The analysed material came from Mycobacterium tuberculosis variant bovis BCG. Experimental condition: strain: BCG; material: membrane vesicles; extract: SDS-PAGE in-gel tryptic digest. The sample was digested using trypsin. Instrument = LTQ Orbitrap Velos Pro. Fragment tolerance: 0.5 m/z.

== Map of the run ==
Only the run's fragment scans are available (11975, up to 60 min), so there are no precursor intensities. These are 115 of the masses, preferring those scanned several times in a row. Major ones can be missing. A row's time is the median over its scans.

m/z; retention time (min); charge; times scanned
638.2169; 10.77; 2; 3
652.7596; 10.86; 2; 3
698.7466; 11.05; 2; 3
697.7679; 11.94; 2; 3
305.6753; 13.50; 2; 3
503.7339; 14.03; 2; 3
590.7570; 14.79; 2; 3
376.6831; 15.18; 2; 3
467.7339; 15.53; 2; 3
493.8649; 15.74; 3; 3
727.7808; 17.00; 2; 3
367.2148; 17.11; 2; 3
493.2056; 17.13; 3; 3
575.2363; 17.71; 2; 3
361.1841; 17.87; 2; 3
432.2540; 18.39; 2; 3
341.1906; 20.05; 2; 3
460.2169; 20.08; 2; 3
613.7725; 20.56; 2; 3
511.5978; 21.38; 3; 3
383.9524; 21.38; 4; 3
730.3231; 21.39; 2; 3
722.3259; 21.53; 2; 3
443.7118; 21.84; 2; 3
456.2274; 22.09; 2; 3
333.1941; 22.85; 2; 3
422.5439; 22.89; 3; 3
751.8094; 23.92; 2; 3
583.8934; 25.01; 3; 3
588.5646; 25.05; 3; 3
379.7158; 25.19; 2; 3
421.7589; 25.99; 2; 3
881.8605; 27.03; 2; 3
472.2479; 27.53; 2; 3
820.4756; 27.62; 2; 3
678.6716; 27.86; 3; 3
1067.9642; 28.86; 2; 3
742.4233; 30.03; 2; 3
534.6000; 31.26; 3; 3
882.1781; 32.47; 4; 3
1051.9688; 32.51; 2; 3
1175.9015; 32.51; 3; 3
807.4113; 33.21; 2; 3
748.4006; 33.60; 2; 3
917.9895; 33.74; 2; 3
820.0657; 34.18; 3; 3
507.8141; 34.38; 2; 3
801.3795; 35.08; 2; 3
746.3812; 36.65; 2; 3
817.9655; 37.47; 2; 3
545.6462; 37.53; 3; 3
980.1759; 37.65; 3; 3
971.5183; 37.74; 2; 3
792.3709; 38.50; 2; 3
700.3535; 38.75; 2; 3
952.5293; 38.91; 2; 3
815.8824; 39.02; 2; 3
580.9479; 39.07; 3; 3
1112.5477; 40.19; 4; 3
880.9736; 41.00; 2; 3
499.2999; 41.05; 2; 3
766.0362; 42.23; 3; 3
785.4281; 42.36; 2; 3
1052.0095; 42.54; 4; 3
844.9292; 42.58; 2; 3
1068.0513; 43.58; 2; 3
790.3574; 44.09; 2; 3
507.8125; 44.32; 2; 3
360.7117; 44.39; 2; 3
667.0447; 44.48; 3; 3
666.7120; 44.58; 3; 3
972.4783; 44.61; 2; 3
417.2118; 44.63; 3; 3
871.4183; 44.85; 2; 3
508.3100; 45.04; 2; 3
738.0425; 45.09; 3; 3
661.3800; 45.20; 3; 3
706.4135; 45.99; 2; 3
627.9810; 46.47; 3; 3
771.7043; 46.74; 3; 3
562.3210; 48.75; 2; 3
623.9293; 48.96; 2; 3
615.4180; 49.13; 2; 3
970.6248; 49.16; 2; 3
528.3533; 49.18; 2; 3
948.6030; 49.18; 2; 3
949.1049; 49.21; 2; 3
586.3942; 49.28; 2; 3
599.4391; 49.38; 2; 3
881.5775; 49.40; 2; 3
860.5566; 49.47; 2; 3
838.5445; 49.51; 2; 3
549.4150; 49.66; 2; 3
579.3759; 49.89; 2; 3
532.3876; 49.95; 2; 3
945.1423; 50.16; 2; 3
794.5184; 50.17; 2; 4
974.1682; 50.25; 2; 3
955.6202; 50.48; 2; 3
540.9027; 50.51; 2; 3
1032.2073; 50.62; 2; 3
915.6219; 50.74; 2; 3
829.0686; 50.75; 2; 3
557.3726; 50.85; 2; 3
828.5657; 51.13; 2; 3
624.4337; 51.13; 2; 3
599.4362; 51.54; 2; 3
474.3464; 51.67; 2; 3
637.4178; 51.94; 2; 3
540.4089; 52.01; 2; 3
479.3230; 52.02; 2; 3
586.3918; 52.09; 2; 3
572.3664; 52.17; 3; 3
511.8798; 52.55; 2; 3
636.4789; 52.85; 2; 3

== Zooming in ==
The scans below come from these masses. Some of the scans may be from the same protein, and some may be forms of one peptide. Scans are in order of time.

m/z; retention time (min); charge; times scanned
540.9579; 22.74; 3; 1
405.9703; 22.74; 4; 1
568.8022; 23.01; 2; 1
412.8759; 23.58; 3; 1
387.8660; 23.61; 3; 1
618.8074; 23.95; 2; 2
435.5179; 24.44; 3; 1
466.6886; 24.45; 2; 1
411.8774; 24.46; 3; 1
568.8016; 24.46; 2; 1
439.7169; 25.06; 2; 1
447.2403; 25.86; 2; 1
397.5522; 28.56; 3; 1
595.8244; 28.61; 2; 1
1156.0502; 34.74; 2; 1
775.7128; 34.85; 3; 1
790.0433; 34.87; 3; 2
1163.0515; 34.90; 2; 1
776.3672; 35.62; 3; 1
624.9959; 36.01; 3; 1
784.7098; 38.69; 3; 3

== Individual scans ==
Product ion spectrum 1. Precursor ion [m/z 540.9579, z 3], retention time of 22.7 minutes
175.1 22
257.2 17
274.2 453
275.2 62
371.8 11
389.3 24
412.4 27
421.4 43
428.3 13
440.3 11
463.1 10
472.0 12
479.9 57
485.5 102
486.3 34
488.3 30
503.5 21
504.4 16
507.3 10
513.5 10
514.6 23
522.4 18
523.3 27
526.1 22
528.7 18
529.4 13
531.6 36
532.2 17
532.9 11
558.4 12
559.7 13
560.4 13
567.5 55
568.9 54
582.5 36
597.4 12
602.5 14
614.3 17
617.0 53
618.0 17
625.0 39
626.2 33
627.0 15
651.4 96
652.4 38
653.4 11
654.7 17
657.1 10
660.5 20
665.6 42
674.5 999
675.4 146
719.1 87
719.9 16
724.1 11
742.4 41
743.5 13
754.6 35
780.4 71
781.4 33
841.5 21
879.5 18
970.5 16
Candidates, best first: {"LAKDE(+57.02)KVEYVDVR": 0.30, "LAK(+57.02)DEKVEYVDVR": 0.15, "(+57.02)-LAKDEKVEYVDVR": 0.15, "LAKDEK(+57.02)VEYVDVR": 0.05}
Source protein: Glutamine synthetase (glnA1, P9WN39), if the peptide is right
Labelled peaks (best match):
175.1 22 y_1
257.2 17 ?
274.2 453 y_2
275.2 62 ?
371.8 11 ?
389.3 24 y_3
412.4 27 b_7-H2O++
421.4 43 b_7++
428.3 13 ?
440.3 11 ?
463.1 10 ?
472.0 12 ?
479.9 57 ?
485.5 102 b_8++
486.3 34 ?
488.3 30 y_4
503.5 21 ?
504.4 16 ?
507.3 10 ?
513.5 10 ?
514.6 23 ?
522.4 18 ?
523.3 27 ?
526.1 22 ?
528.7 18 ?
529.4 13 ?
531.6 36 ?
532.2 17 ?
532.9 11 ?
558.4 12 ?
559.7 13 ?
560.4 13 ?
567.5 55 b_9++
568.9 54 ?
582.5 36 ?
597.4 12 ?
602.5 14 ?
614.3 17 ?
617.0 53 b_10++
618.0 17 ?
625.0 39 ?
626.2 33 ?
627.0 15 ?
651.4 96 y_5
652.4 38 y_5 isotope
653.4 11 ?
654.7 17 ?
657.1 10 ?
660.5 20 ?
665.6 42 ?
674.5 999 b_11++
675.4 146 ?
719.1 87 y_11++
719.9 16 ?
724.1 11 ?
742.4 41 b_6
743.5 13 b_6 isotope
754.6 35 y_12++
780.4 71 y_6
781.4 33 y_6 isotope
841.5 21 b_7
879.5 18 y_7
970.5 16 ?

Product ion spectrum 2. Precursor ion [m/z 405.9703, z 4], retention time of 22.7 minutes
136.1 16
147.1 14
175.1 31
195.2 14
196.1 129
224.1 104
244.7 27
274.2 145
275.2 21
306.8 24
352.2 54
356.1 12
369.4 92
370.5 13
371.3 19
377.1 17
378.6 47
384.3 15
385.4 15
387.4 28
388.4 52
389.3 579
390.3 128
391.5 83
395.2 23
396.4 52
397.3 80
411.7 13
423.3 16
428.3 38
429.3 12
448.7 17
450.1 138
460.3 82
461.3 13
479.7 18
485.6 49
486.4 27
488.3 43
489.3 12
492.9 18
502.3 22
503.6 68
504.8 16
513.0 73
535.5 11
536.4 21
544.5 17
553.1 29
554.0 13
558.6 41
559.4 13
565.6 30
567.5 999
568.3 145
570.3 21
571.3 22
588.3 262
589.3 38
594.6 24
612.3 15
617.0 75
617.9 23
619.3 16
Candidates, best first: {"(+57.02)-LAKDEKVEYVDVR": 0.25, "LAKDEKVE(+57.02)YVDVR": 0.15, "LAKDEK(+57.02)VEYVDVR": 0.15, "LAKDE(+57.02)KVEYVDVR": 0.10}
Source protein: Glutamine synthetase (glnA1, P9WN39), if the peptide is right
Labelled peaks (best match):
136.1 16 ?
147.1 14 ?
175.1 31 y_1
195.2 14 ?
196.1 129 ?
224.1 104 b_2-H2O
244.7 27 ?
274.2 145 y_2
275.2 21 ?
306.8 24 ?
352.2 54 ?
356.1 12 ?
369.4 92 ?
370.5 13 ?
371.3 19 ?
377.1 17 ?
378.6 47 ?
384.3 15 ?
385.4 15 ?
387.4 28 ?
388.4 52 ?
389.3 579 y_3
390.3 128 y_3 isotope
391.5 83 ?
395.2 23 ?
396.4 52 ?
397.3 80 ?
411.7 13 ?
423.3 16 ?
428.3 38 ?
429.3 12 ?
448.7 17 ?
450.1 138 b_11+++
460.3 82 ?
461.3 13 ?
479.7 18 ?
485.6 49 ?
486.4 27 ?
488.3 43 y_4
489.3 12 y_4 isotope
492.9 18 ?
502.3 22 ?
503.6 68 ?
504.8 16 ?
513.0 73 ?
535.5 11 ?
536.4 21 ?
544.5 17 ?
553.1 29 ?
554.0 13 ?
558.6 41 ?
559.4 13 ?
565.6 30 ?
567.5 999 b_9++
568.3 145 ?
570.3 21 ?
571.3 22 ?
588.3 262 ?
589.3 38 ?
594.6 24 ?
612.3 15 ?
617.0 75 b_10++
617.9 23 ?
619.3 16 ?

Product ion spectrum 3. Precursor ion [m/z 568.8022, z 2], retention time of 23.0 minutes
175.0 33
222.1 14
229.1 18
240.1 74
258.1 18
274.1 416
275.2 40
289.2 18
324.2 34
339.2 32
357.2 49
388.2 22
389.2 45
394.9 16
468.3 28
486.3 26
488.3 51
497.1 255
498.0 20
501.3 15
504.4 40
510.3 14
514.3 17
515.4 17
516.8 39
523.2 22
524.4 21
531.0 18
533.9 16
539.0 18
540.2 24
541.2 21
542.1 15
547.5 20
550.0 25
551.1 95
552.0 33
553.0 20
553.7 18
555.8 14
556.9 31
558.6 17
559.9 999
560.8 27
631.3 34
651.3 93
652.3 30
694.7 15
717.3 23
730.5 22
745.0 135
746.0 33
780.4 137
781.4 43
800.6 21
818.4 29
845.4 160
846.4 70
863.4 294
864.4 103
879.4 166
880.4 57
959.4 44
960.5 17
Candidates, best first: {"EKVEYVDVR": 0.99}
Source protein: Glutamine synthetase (glnA1, P9WN39)
Labelled peaks:
175.0 33 y_1
222.1 14 ?
229.1 18 ?
240.1 74 b_2-H2O
258.1 18 ?
274.1 416 y_2
275.2 40 ?
289.2 18 ?
324.2 34 ?
339.2 32 b_3-H2O
357.2 49 b_3
388.2 22 ?
389.2 45 y_3
394.9 16 ?
468.3 28 b_4-H2O
486.3 26 b_4
488.3 51 y_4
497.1 255 ?
498.0 20 ?
501.3 15 ?
504.4 40 y_8++
510.3 14 ?
514.3 17 ?
515.4 17 ?
516.8 39 ?
523.2 22 ?
524.4 21 ?
531.0 18 ?
533.9 16 ?
539.0 18 ?
540.2 24 ?
541.2 21 ?
542.1 15 ?
547.5 20 ?
550.0 25 ?
551.1 95 ?
552.0 33 ?
553.0 20 ?
553.7 18 ?
555.8 14 ?
556.9 31 ?
558.6 17 ?
559.9 999 p-H2O++
560.8 27 ?
631.3 34 b_5-H2O
651.3 93 y_5
652.3 30 y_5 isotope
694.7 15 ?
717.3 23 ?
730.5 22 b_6-H2O
745.0 135 ?
746.0 33 ?
780.4 137 y_6
781.4 43 y_6 isotope
800.6 21 ?
818.4 29 ?
845.4 160 b_7-H2O
846.4 70 ?
863.4 294 b_7
864.4 103 b_7 isotope
879.4 166 y_7
880.4 57 y_7 isotope
959.4 44 ?
960.5 17 ?

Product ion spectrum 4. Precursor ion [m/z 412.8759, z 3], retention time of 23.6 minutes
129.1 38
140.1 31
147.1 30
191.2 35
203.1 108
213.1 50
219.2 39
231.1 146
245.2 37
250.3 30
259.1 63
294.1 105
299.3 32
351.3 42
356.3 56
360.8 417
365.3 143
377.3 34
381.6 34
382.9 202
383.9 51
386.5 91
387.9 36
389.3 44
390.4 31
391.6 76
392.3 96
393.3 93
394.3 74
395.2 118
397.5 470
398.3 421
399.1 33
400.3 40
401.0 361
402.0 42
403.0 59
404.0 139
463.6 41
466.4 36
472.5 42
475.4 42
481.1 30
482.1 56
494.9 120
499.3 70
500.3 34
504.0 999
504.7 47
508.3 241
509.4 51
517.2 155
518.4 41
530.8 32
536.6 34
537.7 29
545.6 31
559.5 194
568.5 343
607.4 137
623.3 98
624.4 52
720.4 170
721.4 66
Candidates, best first: {"TEK(+57.02)TPDDVFK": 0.70}
Source protein: Glutamine synthetase (glnA1, P9WN39), if the peptide is right
Labelled peaks:
129.1 38 ?
140.1 31 ?
147.1 30 y_1
191.2 35 ?
203.1 108 a_2
213.1 50 b_2-H2O
219.2 39 ?
231.1 146 b_2
245.2 37 ?
250.3 30 ?
259.1 63 ?
294.1 105 y_2
299.3 32 ?
351.3 42 ?
356.3 56 ?
360.8 417 y_6++
365.3 143 b_6++
377.3 34 ?
381.6 34 ?
382.9 202 ?
383.9 51 ?
386.5 91 ?
387.9 36 ?
389.3 44 ?
390.4 31 ?
391.6 76 ?
392.3 96 ?
393.3 93 y_3
394.3 74 ?
395.2 118 ?
397.5 470 ?
398.3 421 ?
399.1 33 ?
400.3 40 ?
401.0 361 ?
402.0 42 ?
403.0 59 ?
404.0 139 ?
463.6 41 ?
466.4 36 ?
472.5 42 ?
475.4 42 ?
481.1 30 ?
482.1 56 ?
494.9 120 y_8-H2O++
499.3 70 b_4-H2O
500.3 34 ?
504.0 999 y_8++
504.7 47 ?
508.3 241 y_4
509.4 51 y_4 isotope
517.2 155 b_4
518.4 41 b_4 isotope
530.8 32 ?
536.6 34 ?
537.7 29 ?
545.6 31 ?
559.5 194 y_9-H2O++
568.5 343 y_9++
607.4 137 ?
623.3 98 y_5
624.4 52 y_5 isotope
720.4 170 y_6
721.4 66 y_6 isotope

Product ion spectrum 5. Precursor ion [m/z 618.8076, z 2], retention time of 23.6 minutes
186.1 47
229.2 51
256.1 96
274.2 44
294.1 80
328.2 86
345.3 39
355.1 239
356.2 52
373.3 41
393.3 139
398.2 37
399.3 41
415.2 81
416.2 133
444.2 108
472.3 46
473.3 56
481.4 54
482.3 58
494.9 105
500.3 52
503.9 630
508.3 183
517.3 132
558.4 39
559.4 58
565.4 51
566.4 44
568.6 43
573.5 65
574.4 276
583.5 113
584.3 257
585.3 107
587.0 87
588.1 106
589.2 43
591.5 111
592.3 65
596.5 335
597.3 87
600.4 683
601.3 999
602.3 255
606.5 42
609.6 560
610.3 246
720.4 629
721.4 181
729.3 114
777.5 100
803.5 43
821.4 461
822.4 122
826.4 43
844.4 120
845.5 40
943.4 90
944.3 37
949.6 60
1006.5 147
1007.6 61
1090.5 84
Candidates, best first: {"TEK(+57.02)TPDDVFK": 0.70}
Source protein: Glutamine synthetase (glnA1, P9WN39), if the peptide is right
Labelled peaks:
186.1 47 ?
229.2 51 ?
256.1 96 ?
274.2 44 ?
294.1 80 y_2
328.2 86 ?
345.3 39 ?
355.1 239 ?
356.2 52 ?
373.3 41 ?
393.3 139 y_3
398.2 37 b_3-H2O
399.3 41 b_3-NH3
415.2 81 ?
416.2 133 b_3
444.2 108 ?
472.3 46 b_8++
473.3 56 ?
481.4 54 ?
482.3 58 ?
494.9 105 y_8-H2O++
500.3 52 b_4-NH3
503.9 630 y_8++
508.3 183 y_4
517.3 132 b_4
558.4 39 ?
559.4 58 ?
565.4 51 ?
566.4 44 ?
568.6 43 ?
573.5 65 ?
574.4 276 ?
583.5 113 ?
584.3 257 ?
585.3 107 ?
587.0 87 ?
588.1 106 ?
589.2 43 ?
591.5 111 ?
592.3 65 ?
596.5 335 ?
597.3 87 ?
600.4 683 ?
601.3 999 ?
602.3 255 ?
606.5 42 ?
609.6 560 p-H2O++
610.3 246 ?
720.4 629 y_6
721.4 181 y_6 isotope
729.3 114 b_6
777.5 100 ?
803.5 43 y_7-H2O
821.4 461 y_7
822.4 122 y_7 isotope
826.4 43 b_7-H2O
844.4 120 b_7
845.5 40 b_7 isotope
943.4 90 b_8
944.3 37 b_8 isotope
949.6 60 ?
1006.5 147 y_8
1007.6 61 y_8 isotope
1090.5 84 b_9

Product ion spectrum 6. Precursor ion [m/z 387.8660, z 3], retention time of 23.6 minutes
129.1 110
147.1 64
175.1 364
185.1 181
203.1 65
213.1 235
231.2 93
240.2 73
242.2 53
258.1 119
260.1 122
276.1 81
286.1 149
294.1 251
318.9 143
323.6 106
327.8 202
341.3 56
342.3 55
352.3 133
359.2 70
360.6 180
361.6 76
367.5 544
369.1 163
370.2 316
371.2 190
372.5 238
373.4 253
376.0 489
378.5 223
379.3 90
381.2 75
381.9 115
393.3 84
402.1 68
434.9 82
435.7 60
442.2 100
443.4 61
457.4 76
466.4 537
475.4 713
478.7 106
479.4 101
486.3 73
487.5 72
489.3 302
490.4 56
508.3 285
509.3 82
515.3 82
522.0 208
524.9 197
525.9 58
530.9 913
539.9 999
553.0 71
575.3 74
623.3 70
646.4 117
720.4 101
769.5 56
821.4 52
Candidates, best first: {"TEKT(-18.01)PDDVFK": 0.65, "T(-18.01)EKTPDDVFK": 0.20, "TE(-18.01)KTPDDVFK": 0.05}
Source protein: Glutamine synthetase (glnA1, P9WN39)
Labelled peaks (best match):
129.1 110 y_1-H2O
147.1 64 y_1
175.1 364 ?
185.1 181 ?
203.1 65 a_2
213.1 235 b_2-H2O
231.2 93 b_2
240.2 73 ?
242.2 53 ?
258.1 119 ?
260.1 122 ?
276.1 81 y_2-H2O
286.1 149 ?
294.1 251 y_2
318.9 143 ?
323.6 106 ?
327.8 202 b_6++
341.3 56 b_3-H2O
342.3 55 ?
352.3 133 ?
359.2 70 b_3
360.6 180 y_6++
361.6 76 ?
367.5 544 ?
369.1 163 ?
370.2 316 ?
371.2 190 ?
372.5 238 ?
373.4 253 ?
376.0 489 ?
378.5 223 ?
379.3 90 ?
381.2 75 ?
381.9 115 p-H2O+++
393.3 84 y_3
402.1 68 y_7++
434.9 82 b_8++
435.7 60 ?
442.2 100 b_4
443.4 61 ?
457.4 76 ?
466.4 537 y_8++
475.4 713 ?
478.7 106 ?
479.4 101 ?
486.3 73 ?
487.5 72 ?
489.3 302 ?
490.4 56 ?
508.3 285 y_4 or b_9++
509.3 82 ?
515.3 82 ?
522.0 208 ?
524.9 197 ?
525.9 58 ?
530.9 913 y_9++
539.9 999 ?
553.0 71 ?
575.3 74 ?
623.3 70 y_5
646.4 117 ?
720.4 101 y_6
769.5 56 b_7
821.4 52 ?

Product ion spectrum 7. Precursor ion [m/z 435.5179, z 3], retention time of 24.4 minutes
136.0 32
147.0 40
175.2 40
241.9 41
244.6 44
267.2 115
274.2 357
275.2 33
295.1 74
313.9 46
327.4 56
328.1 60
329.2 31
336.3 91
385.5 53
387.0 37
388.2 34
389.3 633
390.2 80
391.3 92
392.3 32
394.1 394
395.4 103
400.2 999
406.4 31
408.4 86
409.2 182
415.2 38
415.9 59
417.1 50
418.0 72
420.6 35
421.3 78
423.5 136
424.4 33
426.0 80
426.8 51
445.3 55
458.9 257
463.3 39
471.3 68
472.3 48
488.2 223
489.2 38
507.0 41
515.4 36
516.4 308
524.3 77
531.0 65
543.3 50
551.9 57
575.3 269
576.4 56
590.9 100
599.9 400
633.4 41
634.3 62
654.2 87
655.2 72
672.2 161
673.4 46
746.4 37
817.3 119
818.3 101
Against scan 3, this peptide measures about 167.94 Da heavier. The peaks in common include scan 3's y_1, y_2, y_3 and y_4. Moved by the same mass: that scan's b_4 to 654.2 (b_5 here).
Candidates, best first: {"DEKVEYVDVR + an iron(III) ion in place of three protons (+52.911 Da) (site open)": 0.90}
Source protein: Glutamine synthetase (glnA1, P9WN39)
Labelled peaks:
136.0 32 Imm-Y
147.0 40 ?
175.2 40 y_1
241.9 41 ?
244.6 44 ?
267.2 115 ?
274.2 357 y_2
275.2 33 ?
295.1 74 ?
313.9 46 ?
327.4 56 ?
328.1 60 ?
329.2 31 ?
336.3 91 ?
385.5 53 ?
387.0 37 ?
388.2 34 ?
389.3 633 y_3
390.2 80 y_3 isotope
391.3 92 ?
392.3 32 ?
394.1 394 ?
395.4 103 ?
400.2 999 b_6-H2O++
406.4 31 ?
408.4 86 ?
409.2 182 b_6++
415.2 38 ?
415.9 59 ?
417.1 50 ?
418.0 72 ?
420.6 35 ?
421.3 78 ?
423.5 136 ?
424.4 33 ?
426.0 80 ?
426.8 51 ?
445.3 55 ?
458.9 257 b_7++
463.3 39 ?
471.3 68 ?
472.3 48 ?
488.2 223 y_4
489.2 38 y_4 isotope
507.0 41 ?
515.4 36 ?
516.4 308 b_8++
524.3 77 ?
531.0 65 ?
543.3 50 ?
551.9 57 ?
575.3 269 ?
576.4 56 ?
590.9 100 ?
599.9 400 ?
633.4 41 ?
634.3 62 ?
654.2 87 b_5
655.2 72 ?
672.2 161 ?
673.4 46 ?
746.4 37 ?
817.3 119 b_6
818.3 101 ?

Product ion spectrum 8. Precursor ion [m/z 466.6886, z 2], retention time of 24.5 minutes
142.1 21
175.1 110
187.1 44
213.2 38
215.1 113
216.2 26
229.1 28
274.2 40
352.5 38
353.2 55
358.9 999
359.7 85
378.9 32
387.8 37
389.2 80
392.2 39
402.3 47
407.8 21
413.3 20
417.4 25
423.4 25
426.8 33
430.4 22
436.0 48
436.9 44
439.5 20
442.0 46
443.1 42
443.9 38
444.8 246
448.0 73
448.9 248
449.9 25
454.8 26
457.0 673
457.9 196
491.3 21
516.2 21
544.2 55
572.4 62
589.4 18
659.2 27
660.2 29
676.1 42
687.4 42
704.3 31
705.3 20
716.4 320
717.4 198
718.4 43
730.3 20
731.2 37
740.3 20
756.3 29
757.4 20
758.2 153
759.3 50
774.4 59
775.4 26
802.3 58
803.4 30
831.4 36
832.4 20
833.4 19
Candidates, best first: {"VEYVDVR with an iron(III) ion in place of three protons (+52.911 Da) (unlocalised)": 0.40}
Source protein: Glutamine synthetase (glnA1, P9WN39), if the peptide is right
Labelled peaks:
142.1 21 ?
175.1 110 y_1
187.1 44 ?
213.2 38 ?
215.1 113 ?
216.2 26 ?
229.1 28 b_2
274.2 40 y_2
352.5 38 ?
353.2 55 ?
358.9 999 ?
359.7 85 ?
378.9 32 ?
387.8 37 ?
389.2 80 ?
392.2 39 b_3
402.3 47 ?
407.8 21 ?
413.3 20 ?
417.4 25 ?
423.4 25 ?
426.8 33 ?
430.4 22 ?
436.0 48 ?
436.9 44 ?
439.5 20 ?
442.0 46 y_3
443.1 42 ?
443.9 38 ?
444.8 246 ?
448.0 73 ?
448.9 248 ?
449.9 25 ?
454.8 26 ?
457.0 673 ?
457.9 196 ?
491.3 21 b_4
516.2 21 ?
544.2 55 ?
572.4 62 ?
589.4 18 ?
659.2 27 b_5
660.2 29 ?
676.1 42 ?
687.4 42 ?
704.3 31 y_5
705.3 20 ?
716.4 320 ?
717.4 198 ?
718.4 43 ?
730.3 20 ?
731.2 37 ?
740.3 20 b_6-H2O
756.3 29 ?
757.4 20 ?
758.2 153 b_6
759.3 50 b_6 isotope
774.4 59 ?
775.4 26 ?
802.3 58 ?
803.4 30 ?
831.4 36 ?
832.4 20 ?
833.4 19 ?

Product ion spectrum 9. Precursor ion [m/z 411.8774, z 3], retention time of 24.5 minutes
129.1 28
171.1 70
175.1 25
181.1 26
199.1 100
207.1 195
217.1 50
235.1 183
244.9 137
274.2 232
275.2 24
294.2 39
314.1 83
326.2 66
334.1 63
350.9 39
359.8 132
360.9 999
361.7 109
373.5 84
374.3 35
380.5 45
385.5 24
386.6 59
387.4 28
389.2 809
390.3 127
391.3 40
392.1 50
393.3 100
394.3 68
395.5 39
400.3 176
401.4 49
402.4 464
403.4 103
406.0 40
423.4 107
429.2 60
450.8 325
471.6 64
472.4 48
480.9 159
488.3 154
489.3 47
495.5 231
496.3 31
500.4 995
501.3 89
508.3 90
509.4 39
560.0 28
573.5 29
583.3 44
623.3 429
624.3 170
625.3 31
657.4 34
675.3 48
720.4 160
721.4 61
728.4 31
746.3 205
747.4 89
Compared with scan 7, the neutral mass is about 70.92 Da lighter. Shared peaks include scan 7's y_1, y_2, y_3 and y_4. Moved by the same mass, divided by the ion's charge: scan 7's b_5 to 583.3, b_6 to 746.3, b_7++ to 423.4, b_8++ to 480.9.
Candidates, best first: {"DEKVE(-18.01)YVDVR": 0.85}
Source protein: Glutamine synthetase (glnA1, P9WN39)
Labelled peaks:
129.1 28 ?
171.1 70 ?
175.1 25 y_1
181.1 26 ?
199.1 100 ?
207.1 195 ?
217.1 50 a_2
235.1 183 ?
244.9 137 y_4++
274.2 232 y_2
275.2 24 ?
294.2 39 ?
314.1 83 ?
326.2 66 y_5++
334.1 63 ?
350.9 39 ?
359.8 132 ?
360.9 999 ?
361.7 109 ?
373.5 84 ?
374.3 35 ?
380.5 45 ?
385.5 24 ?
386.6 59 ?
387.4 28 ?
389.2 809 y_3
390.3 127 y_3 isotope
391.3 40 ?
392.1 50 ?
393.3 100 ?
394.3 68 ?
395.5 39 ?
400.3 176 ?
401.4 49 ?
402.4 464 ?
403.4 103 ?
406.0 40 ?
423.4 107 b_7++
429.2 60 ?
450.8 325 ?
471.6 64 ?
472.4 48 ?
480.9 159 b_8++
488.3 154 y_4
489.3 47 y_4 isotope
495.5 231 y_8++
496.3 31 ?
500.4 995 ?
501.3 89 ?
508.3 90 ?
509.4 39 ?
560.0 28 ?
573.5 29 ?
583.3 44 b_5
623.3 429 ?
624.3 170 ?
625.3 31 ?
657.4 34 ?
675.3 48 ?
720.4 160 ?
721.4 61 ?
728.4 31 ?
746.3 205 b_6
747.4 89 b_6 isotope

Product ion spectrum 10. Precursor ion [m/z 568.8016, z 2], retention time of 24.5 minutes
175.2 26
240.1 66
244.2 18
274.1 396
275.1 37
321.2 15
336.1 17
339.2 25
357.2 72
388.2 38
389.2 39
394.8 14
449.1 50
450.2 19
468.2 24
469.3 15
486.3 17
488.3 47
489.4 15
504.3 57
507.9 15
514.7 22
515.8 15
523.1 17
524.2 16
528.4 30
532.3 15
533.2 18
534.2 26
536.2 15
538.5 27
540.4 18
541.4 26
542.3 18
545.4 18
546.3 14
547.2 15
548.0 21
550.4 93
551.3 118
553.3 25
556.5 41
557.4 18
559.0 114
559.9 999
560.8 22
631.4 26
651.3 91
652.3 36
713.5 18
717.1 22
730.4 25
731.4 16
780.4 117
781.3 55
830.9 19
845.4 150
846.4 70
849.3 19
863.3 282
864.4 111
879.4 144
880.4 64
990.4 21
Same precursor as scan 3. Recurring here: that scan's y_1, y_2, y_3, y_4, y_5, y_6, y_7 and y_8++.
Candidates, best first: {"EKVEYVDVR": 0.99}
Source protein: Glutamine synthetase (glnA1, P9WN39)
Labelled peaks:
175.2 26 y_1
240.1 66 b_2-H2O
244.2 18 ?
274.1 396 y_2
275.1 37 ?
321.2 15 ?
336.1 17 ?
339.2 25 b_3-H2O
357.2 72 b_3
388.2 38 ?
389.2 39 y_3
394.8 14 ?
449.1 50 ?
450.2 19 ?
468.2 24 b_4-H2O
469.3 15 ?
486.3 17 b_4
488.3 47 y_4
489.4 15 y_4 isotope
504.3 57 y_8++
507.9 15 ?
514.7 22 ?
515.8 15 ?
523.1 17 ?
524.2 16 ?
528.4 30 ?
532.3 15 ?
533.2 18 ?
534.2 26 ?
536.2 15 ?
538.5 27 ?
540.4 18 ?
541.4 26 ?
542.3 18 ?
545.4 18 ?
546.3 14 ?
547.2 15 ?
548.0 21 ?
550.4 93 ?
551.3 118 ?
553.3 25 ?
556.5 41 ?
557.4 18 ?
559.0 114 ?
559.9 999 p-H2O++
560.8 22 ?
631.4 26 b_5-H2O
651.3 91 y_5
652.3 36 y_5 isotope
713.5 18 ?
717.1 22 ?
730.4 25 b_6-H2O
731.4 16 ?
780.4 117 y_6
781.3 55 y_6 isotope
830.9 19 ?
845.4 150 b_7-H2O
846.4 70 ?
849.3 19 ?
863.3 282 b_7
864.4 111 b_7 isotope
879.4 144 y_7
880.4 64 y_7 isotope
990.4 21 y_8-NH3

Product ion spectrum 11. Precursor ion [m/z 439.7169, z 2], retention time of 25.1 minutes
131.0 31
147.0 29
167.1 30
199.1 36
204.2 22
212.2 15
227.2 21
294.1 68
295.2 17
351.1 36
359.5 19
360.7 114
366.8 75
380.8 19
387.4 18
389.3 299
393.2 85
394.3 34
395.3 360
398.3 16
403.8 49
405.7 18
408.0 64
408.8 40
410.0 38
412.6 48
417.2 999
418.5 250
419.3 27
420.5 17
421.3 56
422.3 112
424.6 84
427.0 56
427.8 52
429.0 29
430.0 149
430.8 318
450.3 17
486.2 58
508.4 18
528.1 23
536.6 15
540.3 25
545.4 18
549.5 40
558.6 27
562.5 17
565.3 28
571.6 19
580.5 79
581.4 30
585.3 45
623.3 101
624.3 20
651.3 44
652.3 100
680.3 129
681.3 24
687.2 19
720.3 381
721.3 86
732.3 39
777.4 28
Candidates, best first: {"(+57.02)-TPDDVFK": 0.45, "TPDD(+57.02)VFK": 0.15, "TPD(+57.02)DVFK": 0.15}
Source protein: Glutamine synthetase (glnA1, P9WN39), if the peptide is right
Labelled peaks (best match):
131.0 31 a_1
147.0 29 y_1
167.1 30 ?
199.1 36 ?
204.2 22 ?
212.2 15 ?
227.2 21 ?
294.1 68 y_2
295.2 17 ?
351.1 36 ?
359.5 19 ?
360.7 114 y_6++
366.8 75 ?
380.8 19 ?
387.4 18 ?
389.3 299 ?
393.2 85 y_3
394.3 34 ?
395.3 360 ?
398.3 16 ?
403.8 49 ?
405.7 18 ?
408.0 64 ?
408.8 40 ?
410.0 38 ?
412.6 48 ?
417.2 999 ?
418.5 250 ?
419.3 27 ?
420.5 17 ?
421.3 56 ?
422.3 112 ?
424.6 84 ?
427.0 56 ?
427.8 52 ?
429.0 29 ?
430.0 149 ?
430.8 318 p-H2O++
450.3 17 ?
486.2 58 b_4
508.4 18 ?
528.1 23 ?
536.6 15 ?
540.3 25 ?
545.4 18 ?
549.5 40 ?
558.6 27 ?
562.5 17 ?
565.3 28 ?
571.6 19 ?
580.5 79 ?
581.4 30 ?
585.3 45 b_5
623.3 101 y_5
624.3 20 y_5 isotope
651.3 44 ?
652.3 100 ?
680.3 129 ?
681.3 24 ?
687.2 19 ?
720.3 381 y_6
721.3 86 y_6 isotope
732.3 39 b_6
777.4 28 ?

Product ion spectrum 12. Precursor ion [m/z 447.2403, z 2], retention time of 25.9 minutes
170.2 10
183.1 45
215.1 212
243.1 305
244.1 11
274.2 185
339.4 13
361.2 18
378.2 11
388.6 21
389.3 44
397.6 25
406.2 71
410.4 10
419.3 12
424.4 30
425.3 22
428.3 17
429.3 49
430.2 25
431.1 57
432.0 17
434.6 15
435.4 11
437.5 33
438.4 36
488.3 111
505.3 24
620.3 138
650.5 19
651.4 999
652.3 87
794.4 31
Against scan 10, the neutral mass is about 243.12 Da lighter. Shared peaks include that scan's y_2, y_3, y_4 and y_5. Moved by the same mass: scan 10's b_4 to 243.1 (b_2 here), b_7 to 620.3 (b_5 here).
Candidates, best first: {"VE(+14.02)YVDVR": 0.90}
Source protein: Glutamine synthetase (glnA1, P9WN39)
Labelled peaks:
170.2 10 ?
183.1 45 ?
215.1 212 a_2
243.1 305 b_2
244.1 11 ?
274.2 185 y_2
339.4 13 ?
361.2 18 ?
378.2 11 a_3
388.6 21 ?
389.3 44 y_3
397.6 25 y_6++
406.2 71 b_3
410.4 10 ?
419.3 12 ?
424.4 30 ?
425.3 22 ?
428.3 17 ?
429.3 49 ?
430.2 25 ?
431.1 57 ?
432.0 17 ?
434.6 15 ?
435.4 11 ?
437.5 33 ?
438.4 36 p-H2O++
488.3 111 y_4
505.3 24 b_4
620.3 138 b_5
650.5 19 ?
651.4 999 y_5
652.3 87 y_5 isotope
794.4 31 y_6

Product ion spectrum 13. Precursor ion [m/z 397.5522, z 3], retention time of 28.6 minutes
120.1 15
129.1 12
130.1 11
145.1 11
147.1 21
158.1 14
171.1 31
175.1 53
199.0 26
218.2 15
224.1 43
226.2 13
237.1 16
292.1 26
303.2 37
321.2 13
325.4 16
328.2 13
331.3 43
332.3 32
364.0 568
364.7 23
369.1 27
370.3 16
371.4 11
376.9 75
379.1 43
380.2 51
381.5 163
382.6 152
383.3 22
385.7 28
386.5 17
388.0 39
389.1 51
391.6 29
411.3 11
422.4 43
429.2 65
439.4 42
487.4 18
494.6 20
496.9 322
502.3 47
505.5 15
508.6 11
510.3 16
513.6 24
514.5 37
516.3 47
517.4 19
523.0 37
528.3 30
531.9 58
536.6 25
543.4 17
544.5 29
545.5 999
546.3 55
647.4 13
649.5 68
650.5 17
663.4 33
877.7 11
Candidates, best first: {"TPDDVFK(+57.02)LAK": 0.70}
Source protein: Glutamine synthetase (glnA1, P9WN39), if the peptide is right
Labelled peaks:
120.1 15 ?
129.1 12 ?
130.1 11 ?
145.1 11 ?
147.1 21 y_1
158.1 14 ?
171.1 31 a_2
175.1 53 ?
199.0 26 b_2
218.2 15 ?
224.1 43 ?
226.2 13 ?
237.1 16 ?
292.1 26 ?
303.2 37 ?
321.2 13 ?
325.4 16 ?
328.2 13 ?
331.3 43 y_3
332.3 32 ?
364.0 568 y_9+++
364.7 23 ?
369.1 27 ?
370.3 16 ?
371.4 11 ?
376.9 75 ?
379.1 43 ?
380.2 51 ?
381.5 163 y_6++
382.6 152 ?
383.3 22 ?
385.7 28 ?
386.5 17 ?
388.0 39 ?
389.1 51 ?
391.6 29 ?
411.3 11 ?
422.4 43 ?
429.2 65 b_4
439.4 42 y_7++
487.4 18 ?
494.6 20 ?
496.9 322 y_8++
502.3 47 ?
505.5 15 ?
508.6 11 ?
510.3 16 ?
513.6 24 ?
514.5 37 ?
516.3 47 y_4
517.4 19 y_4 isotope
523.0 37 b_9++
528.3 30 b_5
531.9 58 ?
536.6 25 ?
543.4 17 ?
544.5 29 ?
545.5 999 y_9++
546.3 55 ?
647.4 13 ?
649.5 68 ?
650.5 17 ?
663.4 33 y_5
877.7 11 ?

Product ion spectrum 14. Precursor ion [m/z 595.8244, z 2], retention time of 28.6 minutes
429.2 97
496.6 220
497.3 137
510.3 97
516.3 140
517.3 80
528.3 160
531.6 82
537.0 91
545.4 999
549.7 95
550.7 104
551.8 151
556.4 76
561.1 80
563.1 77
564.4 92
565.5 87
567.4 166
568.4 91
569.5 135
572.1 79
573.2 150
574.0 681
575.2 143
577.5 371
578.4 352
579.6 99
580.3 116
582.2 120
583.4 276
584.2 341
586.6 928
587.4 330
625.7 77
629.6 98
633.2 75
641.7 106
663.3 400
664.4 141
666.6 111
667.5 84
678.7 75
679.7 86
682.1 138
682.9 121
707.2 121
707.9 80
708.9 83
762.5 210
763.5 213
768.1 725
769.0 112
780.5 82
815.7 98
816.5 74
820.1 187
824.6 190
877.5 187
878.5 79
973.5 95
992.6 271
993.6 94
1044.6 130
Candidates, best first: {"TPDDVFK(+57.02)LAK": 0.75}
Source protein: Glutamine synthetase (glnA1, P9WN39), if the peptide is right
Labelled peaks:
429.2 97 b_4
496.6 220 ?
497.3 137 ?
510.3 97 b_5-H2O
516.3 140 y_4
517.3 80 ?
528.3 160 b_5
531.6 82 ?
537.0 91 ?
545.4 999 y_9++
549.7 95 ?
550.7 104 ?
551.8 151 ?
556.4 76 ?
561.1 80 ?
563.1 77 ?
564.4 92 ?
565.5 87 ?
567.4 166 ?
568.4 91 ?
569.5 135 ?
572.1 79 ?
573.2 150 ?
574.0 681 ?
575.2 143 ?
577.5 371 ?
578.4 352 ?
579.6 99 ?
580.3 116 ?
582.2 120 ?
583.4 276 ?
584.2 341 ?
586.6 928 p-H2O++
587.4 330 ?
625.7 77 ?
629.6 98 ?
633.2 75 ?
641.7 106 ?
663.3 400 y_5
664.4 141 y_5 isotope
666.6 111 ?
667.5 84 ?
678.7 75 ?
679.7 86 ?
682.1 138 ?
682.9 121 ?
707.2 121 ?
707.9 80 ?
708.9 83 ?
762.5 210 y_6
763.5 213 ?
768.1 725 ?
769.0 112 ?
780.5 82 ?
815.7 98 ?
816.5 74 ?
820.1 187 ?
824.6 190 ?
877.5 187 y_7
878.5 79 y_7 isotope
973.5 95 b_8
992.6 271 y_8
993.6 94 y_8 isotope
1044.6 130 b_9

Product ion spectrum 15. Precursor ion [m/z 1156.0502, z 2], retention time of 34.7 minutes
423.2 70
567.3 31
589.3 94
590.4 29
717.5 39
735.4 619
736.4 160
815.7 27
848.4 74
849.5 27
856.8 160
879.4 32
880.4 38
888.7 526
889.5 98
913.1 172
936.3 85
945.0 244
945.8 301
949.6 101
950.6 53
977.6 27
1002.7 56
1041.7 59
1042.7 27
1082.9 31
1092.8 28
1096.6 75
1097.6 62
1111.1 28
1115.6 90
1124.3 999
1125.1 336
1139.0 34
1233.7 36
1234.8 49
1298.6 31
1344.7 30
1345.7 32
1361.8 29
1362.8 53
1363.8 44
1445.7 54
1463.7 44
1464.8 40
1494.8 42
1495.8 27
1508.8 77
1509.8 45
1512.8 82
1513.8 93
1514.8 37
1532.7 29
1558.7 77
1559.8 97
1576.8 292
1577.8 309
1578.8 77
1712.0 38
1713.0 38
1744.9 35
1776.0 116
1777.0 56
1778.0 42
Candidates, best first: {"FC(+57.02)DLPGIM(+15.99)QHFTIPASAFDK": 0.99}
Source protein: Glutamine synthetase (glnA1, P9WN39)
Labelled peaks:
423.2 70 b_3
567.3 31 y_5
589.3 94 ?
590.4 29 ?
717.5 39 ?
735.4 619 y_7
736.4 160 y_7 isotope
815.7 27 ?
848.4 74 y_8
849.5 27 y_8 isotope
856.8 160 ?
879.4 32 ?
880.4 38 ?
888.7 526 y_16++
889.5 98 ?
913.1 172 ?
936.3 85 y_17-H2O++
945.0 244 y_17++
945.8 301 ?
949.6 101 y_9
950.6 53 y_9 isotope
977.6 27 ?
1002.7 56 y_18++
1041.7 59 ?
1042.7 27 ?
1082.9 31 ?
1092.8 28 ?
1096.6 75 y_10
1097.6 62 y_10 isotope
1111.1 28 ?
1115.6 90 ?
1124.3 999 ?
1125.1 336 ?
1139.0 34 ?
1233.7 36 y_11
1234.8 49 ?
1298.6 31 ?
1344.7 30 ?
1345.7 32 b_11-NH3
1361.8 29 y_12
1362.8 53 ?
1363.8 44 ?
1445.7 54 b_12-H2O
1463.7 44 b_12
1464.8 40 b_12 isotope
1494.8 42 ?
1495.8 27 ?
1508.8 77 y_13
1509.8 45 y_13 isotope
1512.8 82 ?
1513.8 93 ?
1514.8 37 ?
1532.7 29 ?
1558.7 77 b_13-H2O
1559.8 97 b_13-NH3
1576.8 292 b_13
1577.8 309 b_13 isotope
1578.8 77 ?
1712.0 38 ?
1713.0 38 ?
1744.9 35 b_15
1776.0 116 y_16
1777.0 56 y_16 isotope
1778.0 42 ?

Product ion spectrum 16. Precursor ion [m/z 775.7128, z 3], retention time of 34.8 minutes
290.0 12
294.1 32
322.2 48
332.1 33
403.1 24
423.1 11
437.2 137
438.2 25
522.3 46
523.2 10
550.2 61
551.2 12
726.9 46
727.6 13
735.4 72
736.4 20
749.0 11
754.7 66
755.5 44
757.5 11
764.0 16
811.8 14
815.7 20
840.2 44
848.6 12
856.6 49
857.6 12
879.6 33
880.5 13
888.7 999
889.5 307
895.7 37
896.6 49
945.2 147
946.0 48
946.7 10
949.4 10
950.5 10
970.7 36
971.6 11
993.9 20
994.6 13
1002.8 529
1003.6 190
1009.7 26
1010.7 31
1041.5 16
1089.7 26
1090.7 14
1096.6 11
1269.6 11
Compared with scan 15, the neutral mass is about 14.03 Da heavier. Shared peaks include scan 15's y_7, y_16++, y_17++ and y_18++. Shifted by that mass: scan 15's b_3 to 437.2.
Candidates, best first: {"FC(+71.04)DLPGIM(+15.99)QHFTIPASAFDK": 0.75}
Source protein: Glutamine synthetase (glnA1, P9WN39), if the peptide is right
Labelled peaks:
290.0 12 ?
294.1 32 a_2
322.2 48 b_2
332.1 33 ?
403.1 24 ?
423.1 11 ?
437.2 137 b_3
438.2 25 b_3 isotope
522.3 46 a_4
523.2 10 ?
550.2 61 ?
551.2 12 ?
726.9 46 y_19+++
727.6 13 ?
735.4 72 y_7
736.4 20 y_7 isotope
749.0 11 ?
754.7 66 y_13++
755.5 44 ?
757.5 11 ?
764.0 16 ?
811.8 14 ?
815.7 20 ?
840.2 44 y_15++
848.6 12 ?
856.6 49 ?
857.6 12 ?
879.6 33 ?
880.5 13 ?
888.7 999 y_16++
889.5 307 ?
895.7 37 ?
896.6 49 ?
945.2 147 y_17++
946.0 48 ?
946.7 10 ?
949.4 10 ?
950.5 10 ?
970.7 36 ?
971.6 11 ?
993.9 20 ?
994.6 13 ?
1002.8 529 y_18++
1003.6 190 ?
1009.7 26 ?
1010.7 31 ?
1041.5 16 ?
1089.7 26 y_19++
1090.7 14 ?
1096.6 11 ?
1269.6 11 ?

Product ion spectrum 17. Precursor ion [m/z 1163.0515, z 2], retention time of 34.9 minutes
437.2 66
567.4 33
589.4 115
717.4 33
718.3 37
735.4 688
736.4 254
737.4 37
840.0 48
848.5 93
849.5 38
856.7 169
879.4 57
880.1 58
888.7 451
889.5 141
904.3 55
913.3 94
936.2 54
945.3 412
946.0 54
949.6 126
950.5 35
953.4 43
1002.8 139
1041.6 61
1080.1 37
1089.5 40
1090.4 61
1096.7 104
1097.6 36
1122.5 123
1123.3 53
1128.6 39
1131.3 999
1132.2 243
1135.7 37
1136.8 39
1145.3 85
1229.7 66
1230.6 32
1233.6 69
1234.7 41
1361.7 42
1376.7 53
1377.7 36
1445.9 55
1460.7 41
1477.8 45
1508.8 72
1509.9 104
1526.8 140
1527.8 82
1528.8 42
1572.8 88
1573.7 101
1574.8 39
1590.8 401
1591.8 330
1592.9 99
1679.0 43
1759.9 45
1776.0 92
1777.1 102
Candidates, best first: unknown

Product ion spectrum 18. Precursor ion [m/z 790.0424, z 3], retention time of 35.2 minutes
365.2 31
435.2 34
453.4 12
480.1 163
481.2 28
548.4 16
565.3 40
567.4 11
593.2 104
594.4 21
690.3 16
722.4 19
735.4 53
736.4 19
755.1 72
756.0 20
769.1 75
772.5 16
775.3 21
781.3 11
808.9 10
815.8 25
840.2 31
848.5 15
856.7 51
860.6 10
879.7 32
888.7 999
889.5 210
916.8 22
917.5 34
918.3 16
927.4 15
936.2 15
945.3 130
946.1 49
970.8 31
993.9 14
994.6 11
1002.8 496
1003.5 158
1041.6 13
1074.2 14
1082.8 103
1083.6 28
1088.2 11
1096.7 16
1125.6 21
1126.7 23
Compared with scan 15, this peptide measures about 57.02 Da heavier. Shared peaks include scan 15's y_7, y_16++ and y_18++. Moved by the same mass: that scan's b_3 to 480.1.
Candidates, best first: {"(+57.02)-FC(+57.02)DLPGIM(+15.99)QHFTIPASAFDK": 0.85}
Source protein: Glutamine synthetase (glnA1, P9WN39)
Labelled peaks:
365.2 31 b_2
435.2 34 ?
453.4 12 ?
480.1 163 b_3
481.2 28 b_3 isotope
548.4 16 ?
565.3 40 a_4
567.4 11 ?
593.2 104 b_4
594.4 21 b_4 isotope
690.3 16 ?
722.4 19 ?
735.4 53 y_7
736.4 19 y_7 isotope
755.1 72 y_13++
756.0 20 ?
769.1 75 ?
772.5 16 ?
775.3 21 ?
781.3 11 ?
808.9 10 ?
815.8 25 ?
840.2 31 ?
848.5 15 ?
856.7 51 ?
860.6 10 ?
879.7 32 ?
888.7 999 y_16++
889.5 210 ?
916.8 22 ?
917.5 34 ?
918.3 16 ?
927.4 15 ?
936.2 15 ?
945.3 130 y_17++ or b_16++
946.1 49 ?
970.8 31 ?
993.9 14 ?
994.6 11 ?
1002.8 496 y_18++
1003.5 158 ?
1041.6 13 ?
1074.2 14 ?
1082.8 103 y_19++
1083.6 28 ?
1088.2 11 ?
1096.7 16 ?
1125.6 21 ?
1126.7 23 ?

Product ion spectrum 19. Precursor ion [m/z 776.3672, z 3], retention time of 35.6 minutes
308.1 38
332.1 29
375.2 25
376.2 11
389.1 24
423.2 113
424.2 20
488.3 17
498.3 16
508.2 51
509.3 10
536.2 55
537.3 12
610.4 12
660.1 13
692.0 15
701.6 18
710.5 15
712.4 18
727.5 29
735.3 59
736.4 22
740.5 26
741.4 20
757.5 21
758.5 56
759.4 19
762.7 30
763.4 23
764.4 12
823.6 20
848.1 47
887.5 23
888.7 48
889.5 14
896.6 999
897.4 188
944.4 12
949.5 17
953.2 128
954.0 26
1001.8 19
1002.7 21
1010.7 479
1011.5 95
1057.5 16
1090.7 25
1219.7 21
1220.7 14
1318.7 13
Candidates, best first: {"FC(+57.02)DLPGIM(+31.99)QHFTIPASAFDK": 0.40}
Source protein: Glutamine synthetase (glnA1, P9WN39), if the peptide is right
Labelled peaks:
308.1 38 b_2
332.1 29 ?
375.2 25 ?
376.2 11 ?
389.1 24 ?
423.2 113 b_3
424.2 20 b_3 isotope
488.3 17 ?
498.3 16 ?
508.2 51 a_4
509.3 10 ?
536.2 55 b_4
537.3 12 b_4 isotope
610.4 12 ?
660.1 13 ?
692.0 15 ?
701.6 18 ?
710.5 15 ?
712.4 18 ?
727.5 29 y_19+++
735.3 59 y_7
736.4 22 y_7 isotope
740.5 26 b_12++
741.4 20 ?
757.5 21 ?
758.5 56 ?
759.4 19 ?
762.7 30 y_13++
763.4 23 ?
764.4 12 ?
823.6 20 ?
848.1 47 y_15++
887.5 23 y_16-H2O++
888.7 48 ?
889.5 14 ?
896.6 999 y_16++
897.4 188 ?
944.4 12 ?
949.5 17 ?
953.2 128 y_17++
954.0 26 ?
1001.8 19 ?
1002.7 21 ?
1010.7 479 y_18++
1011.5 95 ?
1057.5 16 ?
1090.7 25 ?
1219.7 21 ?
1220.7 14 ?
1318.7 13 ?

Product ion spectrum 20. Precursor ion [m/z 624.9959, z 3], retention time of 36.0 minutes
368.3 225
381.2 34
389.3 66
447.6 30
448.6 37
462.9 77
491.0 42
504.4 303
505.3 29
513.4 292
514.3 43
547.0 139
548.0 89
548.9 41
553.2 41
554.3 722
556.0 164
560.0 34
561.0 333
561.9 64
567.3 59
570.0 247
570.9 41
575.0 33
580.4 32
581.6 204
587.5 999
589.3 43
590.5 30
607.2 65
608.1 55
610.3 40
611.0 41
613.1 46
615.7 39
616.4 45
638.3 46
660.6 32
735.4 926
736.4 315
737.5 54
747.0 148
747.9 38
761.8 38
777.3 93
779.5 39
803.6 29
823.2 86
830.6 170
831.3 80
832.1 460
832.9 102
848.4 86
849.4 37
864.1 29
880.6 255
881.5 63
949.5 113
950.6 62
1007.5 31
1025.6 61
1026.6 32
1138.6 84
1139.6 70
Against scan 15, the neutral mass is about 438.12 Da lighter. The peaks in common include scan 15's y_5, y_7, y_8 and y_9. Shifted by that mass: that scan's b_12 to 1025.6 (b_9 here), b_13 to 1138.6 (b_10 here).
Candidates, best first: {"LPGIMQHFTIPASAFDK": 0.99}
Source protein: Glutamine synthetase (glnA1, P9WN39)
Labelled peaks:
368.3 225 y_7++
381.2 34 b_4
389.3 66 ?
447.6 30 ?
448.6 37 ?
462.9 77 b_8++
491.0 42 ?
504.4 303 b_9-H2O++
505.3 29 ?
513.4 292 b_9++
514.3 43 ?
547.0 139 ?
548.0 89 ?
548.9 41 ?
553.2 41 ?
554.3 722 ?
556.0 164 ?
560.0 34 ?
561.0 333 b_10-H2O++
561.9 64 ?
567.3 59 y_5
570.0 247 b_10++
570.9 41 ?
575.0 33 ?
580.4 32 ?
581.6 204 ?
587.5 999 y_16+++
589.3 43 ?
590.5 30 ?
607.2 65 ?
608.1 55 ?
610.3 40 ?
611.0 41 ?
613.1 46 ?
615.7 39 ?
616.4 45 ?
638.3 46 y_6
660.6 32 ?
735.4 926 y_7
736.4 315 y_7 isotope
737.5 54 ?
747.0 148 y_13++
747.9 38 ?
761.8 38 ?
777.3 93 b_7
779.5 39 ?
803.6 29 y_14++
823.2 86 ?
830.6 170 ?
831.3 80 ?
832.1 460 y_15++
832.9 102 ?
848.4 86 y_8
849.4 37 y_8 isotope
864.1 29 b_16++
880.6 255 y_16++
881.5 63 ?
949.5 113 y_9
950.6 62 y_9 isotope
1007.5 31 b_9-H2O
1025.6 61 b_9
1026.6 32 b_9 isotope
1138.6 84 b_10
1139.6 70 b_10 isotope

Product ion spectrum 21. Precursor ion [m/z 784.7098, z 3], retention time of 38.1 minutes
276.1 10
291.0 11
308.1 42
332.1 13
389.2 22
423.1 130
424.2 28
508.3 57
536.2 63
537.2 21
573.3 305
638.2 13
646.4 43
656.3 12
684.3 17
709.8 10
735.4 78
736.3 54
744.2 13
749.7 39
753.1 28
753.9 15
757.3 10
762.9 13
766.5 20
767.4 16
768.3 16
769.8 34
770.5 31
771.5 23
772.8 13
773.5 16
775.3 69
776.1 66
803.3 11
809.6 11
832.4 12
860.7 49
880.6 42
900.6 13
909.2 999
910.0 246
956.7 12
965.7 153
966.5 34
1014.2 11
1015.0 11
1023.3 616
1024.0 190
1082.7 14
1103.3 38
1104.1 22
Against scan 15, the neutral mass is about 41.02 Da heavier. Recurring here: scan 15's b_3 and y_7. Shifted by that mass, divided by the ion's charge: scan 15's y_16++ to 909.2, y_17++ to 965.7, y_18++ to 1023.3.
Candidates, best first: {"FC(+57.02)DLPGIMQH(+57.02)FTIPASAFDK": 0.70}
Source protein: Glutamine synthetase (glnA1, P9WN39), if the peptide is right
Labelled peaks:
276.1 10 ?
291.0 11 ?
308.1 42 b_2
332.1 13 ?
389.2 22 ?
423.1 130 b_3
424.2 28 b_3 isotope
508.3 57 a_4
536.2 63 b_4
537.2 21 b_4 isotope
573.3 305 ?
638.2 13 ?
646.4 43 ?
656.3 12 ?
684.3 17 ?
709.8 10 ?
735.4 78 y_7
736.3 54 ?
744.2 13 ?
749.7 39 ?
753.1 28 b_12++
753.9 15 ?
757.3 10 ?
762.9 13 ?
766.5 20 y_13-H2O++
767.4 16 ?
768.3 16 ?
769.8 34 ?
770.5 31 ?
771.5 23 ?
772.8 13 ?
773.5 16 ?
775.3 69 ?
776.1 66 ?
803.3 11 ?
809.6 11 ?
832.4 12 ?
860.7 49 y_15++
880.6 42 ?
900.6 13 ?
909.2 999 y_16++
910.0 246 ?
956.7 12 ?
965.7 153 y_17++
966.5 34 ?
1014.2 11 ?
1015.0 11 ?
1023.3 616 y_18++
1024.0 190 ?
1082.7 14 ?
1103.3 38 ?
1104.1 22 ?

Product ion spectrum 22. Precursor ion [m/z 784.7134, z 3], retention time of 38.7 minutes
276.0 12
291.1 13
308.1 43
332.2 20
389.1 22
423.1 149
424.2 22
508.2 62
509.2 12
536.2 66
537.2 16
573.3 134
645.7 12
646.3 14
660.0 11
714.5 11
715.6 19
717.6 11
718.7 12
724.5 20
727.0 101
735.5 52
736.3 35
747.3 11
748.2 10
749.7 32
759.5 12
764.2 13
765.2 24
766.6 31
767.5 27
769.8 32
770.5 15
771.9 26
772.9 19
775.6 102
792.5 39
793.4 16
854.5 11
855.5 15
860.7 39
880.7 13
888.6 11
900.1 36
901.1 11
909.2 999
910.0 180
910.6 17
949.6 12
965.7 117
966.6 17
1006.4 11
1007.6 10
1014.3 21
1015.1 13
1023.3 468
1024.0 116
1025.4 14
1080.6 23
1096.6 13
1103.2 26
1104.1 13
Against scan 15, this peptide measures about 41.03 Da heavier. Shared peaks include scan 15's b_3 and y_7. Shifted by that mass, divided by the ion's charge: scan 15's y_16++ to 909.2, y_17++ to 965.7, y_18++ to 1023.3.
Candidates, best first: {"FC(+57.02)DLPGIMQH(+57.02)FTIPASAFDK": 0.65, "FC(+57.02)DLPGIMQHFTIPASAFD(+57.02)K": 0.05}
Source protein: Glutamine synthetase (glnA1, P9WN39), if the peptide is right
Labelled peaks (best match):
276.0 12 ?
291.1 13 ?
308.1 43 b_2
332.2 20 ?
389.1 22 ?
423.1 149 b_3
424.2 22 b_3 isotope
508.2 62 a_4
509.2 12 ?
536.2 66 b_4
537.2 16 b_4 isotope
573.3 134 ?
645.7 12 ?
646.3 14 ?
660.0 11 ?
714.5 11 ?
715.6 19 ?
717.6 11 ?
718.7 12 ?
724.5 20 ?
727.0 101 ?
735.5 52 y_7
736.3 35 ?
747.3 11 ?
748.2 10 ?
749.7 32 ?
759.5 12 ?
764.2 13 ?
765.2 24 ?
766.6 31 y_13-H2O++
767.5 27 ?
769.8 32 ?
770.5 15 ?
771.9 26 ?
772.9 19 ?
775.6 102 y_13++
792.5 39 ?
793.4 16 ?
854.5 11 ?
855.5 15 ?
860.7 39 y_15++
880.7 13 ?
888.6 11 ?
900.1 36 y_16-H2O++
901.1 11 ?
909.2 999 y_16++
910.0 180 ?
910.6 17 ?
949.6 12 ?
965.7 117 y_17++
966.6 17 ?
1006.4 11 ?
1007.6 10 ?
1014.3 21 ?
1015.1 13 ?
1023.3 468 y_18++
1024.0 116 ?
1025.4 14 ?
1080.6 23 ?
1096.6 13 ?
1103.2 26 y_19++
1104.1 13 ?

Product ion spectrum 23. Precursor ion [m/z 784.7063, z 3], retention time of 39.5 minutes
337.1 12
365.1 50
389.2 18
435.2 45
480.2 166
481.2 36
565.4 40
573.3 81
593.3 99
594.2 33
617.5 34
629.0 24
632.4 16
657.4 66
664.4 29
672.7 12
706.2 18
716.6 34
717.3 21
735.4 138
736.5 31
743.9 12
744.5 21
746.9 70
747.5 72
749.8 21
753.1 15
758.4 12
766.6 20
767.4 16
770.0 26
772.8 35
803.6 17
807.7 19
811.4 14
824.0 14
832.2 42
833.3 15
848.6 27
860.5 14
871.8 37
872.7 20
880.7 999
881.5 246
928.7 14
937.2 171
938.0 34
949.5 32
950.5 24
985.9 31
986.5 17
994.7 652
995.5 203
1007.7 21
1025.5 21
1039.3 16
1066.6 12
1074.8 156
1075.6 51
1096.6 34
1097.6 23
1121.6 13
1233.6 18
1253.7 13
Relative to scan 18, the neutral mass is about 16.01 Da lighter. Shared peaks include that scan's b_2, b_4 and y_7. Shifted by that mass, divided by the ion's charge: scan 18's y_13++ to 746.9, y_16++ to 880.7, y_18++ to 994.7, y_19++ to 1074.8.
Candidates, best first: {"(+57.02)-FC(+57.02)DLPGIMQHFTIPASAFDK": 0.85}
Source protein: Glutamine synthetase (glnA1, P9WN39)
Labelled peaks:
337.1 12 ?
365.1 50 b_2
389.2 18 ?
435.2 45 ?
480.2 166 b_3 or y_4
481.2 36 ?
565.4 40 ?
573.3 81 ?
593.3 99 b_4
594.2 33 b_4 isotope
617.5 34 y_11++
629.0 24 b_10++
632.4 16 ?
657.4 66 ?
664.4 29 ?
672.7 12 ?
706.2 18 ?
716.6 34 ?
717.3 21 ?
735.4 138 y_7
736.5 31 y_7 isotope
743.9 12 ?
744.5 21 ?
746.9 70 y_13++
747.5 72 ?
749.8 21 ?
753.1 15 ?
758.4 12 ?
766.6 20 ?
767.4 16 ?
770.0 26 ?
772.8 35 ?
803.6 17 ?
807.7 19 ?
811.4 14 ?
824.0 14 ?
832.2 42 y_15++
833.3 15 ?
848.6 27 y_8
860.5 14 ?
871.8 37 ?
872.7 20 ?
880.7 999 y_16++
881.5 246 ?
928.7 14 ?
937.2 171 y_17++ or b_16++
938.0 34 ?
949.5 32 y_9
950.5 24 y_9 isotope
985.9 31 ?
986.5 17 ?
994.7 652 y_18++
995.5 203 ?
1007.7 21 ?
1025.5 21 ?
1039.3 16 ?
1066.6 12 ?
1074.8 156 y_19++
1075.6 51 ?
1096.6 34 y_10
1097.6 23 y_10 isotope
1121.6 13 ?
1233.6 18 y_11
1253.7 13 ?

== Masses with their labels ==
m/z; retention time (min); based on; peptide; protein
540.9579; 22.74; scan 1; LAKDE(+57.02)KVEYVDVR (only a guess); glnA1, if the peptide is right
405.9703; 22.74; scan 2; (+57.02)-LAKDEKVEYVDVR (only a guess); glnA1, if the peptide is right
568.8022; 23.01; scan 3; EKVEYVDVR; glnA1
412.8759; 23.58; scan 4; TEK(+57.02)TPDDVFK (uncertain); glnA1, if the peptide is right
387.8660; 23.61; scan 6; TEKT(-18.01)PDDVFK (site uncertain); glnA1
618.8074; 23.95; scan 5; TEK(+57.02)TPDDVFK (uncertain); glnA1, if the peptide is right
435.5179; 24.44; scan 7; DEKVEYVDVR and an iron(III) ion in place of three protons (+52.911 Da), position not fixed by the fragments; glnA1
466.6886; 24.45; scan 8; VEYVDVR with an iron(III) ion in place of three protons (+52.911 Da) (unlocalised) (only a guess); glnA1, if the peptide is right
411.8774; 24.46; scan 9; DEKVE(-18.01)YVDVR; glnA1
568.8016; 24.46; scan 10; EKVEYVDVR; glnA1
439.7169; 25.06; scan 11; (+57.02)-TPDDVFK (only a guess); glnA1, if the peptide is right
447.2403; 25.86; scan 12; VE(+14.02)YVDVR; glnA1
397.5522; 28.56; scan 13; TPDDVFK(+57.02)LAK (uncertain); glnA1, if the peptide is right
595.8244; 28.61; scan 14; TPDDVFK(+57.02)LAK (uncertain); glnA1, if the peptide is right
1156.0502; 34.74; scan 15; FC(+57.02)DLPGIM(+15.99)QHFTIPASAFDK; glnA1
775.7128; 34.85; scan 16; FC(+71.04)DLPGIM(+15.99)QHFTIPASAFDK (uncertain); glnA1, if the peptide is right
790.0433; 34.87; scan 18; (+57.02)-FC(+57.02)DLPGIM(+15.99)QHFTIPASAFDK; glnA1
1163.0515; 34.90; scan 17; unassigned; -
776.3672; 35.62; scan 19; FC(+57.02)DLPGIM(+31.99)QHFTIPASAFDK (only a guess); glnA1, if the peptide is right
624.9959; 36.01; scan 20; LPGIMQHFTIPASAFDK; glnA1
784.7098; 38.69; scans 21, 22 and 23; (+57.02)-FC(+57.02)DLPGIMQHFTIPASAFDK; glnA1

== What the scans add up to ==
- Scans 3, 6, 7, 9, 10, 12, 15, 18, 20 and 23: 6 peptides of Glutamine synthetase (glnA1, P9WN39). These scans cover residues 2-11 and 15-44 of its 478 residues. Scans 1, 2, 4, 5, 8, 11, 13, 14, 16, 19, 21 and 22 may belong here too.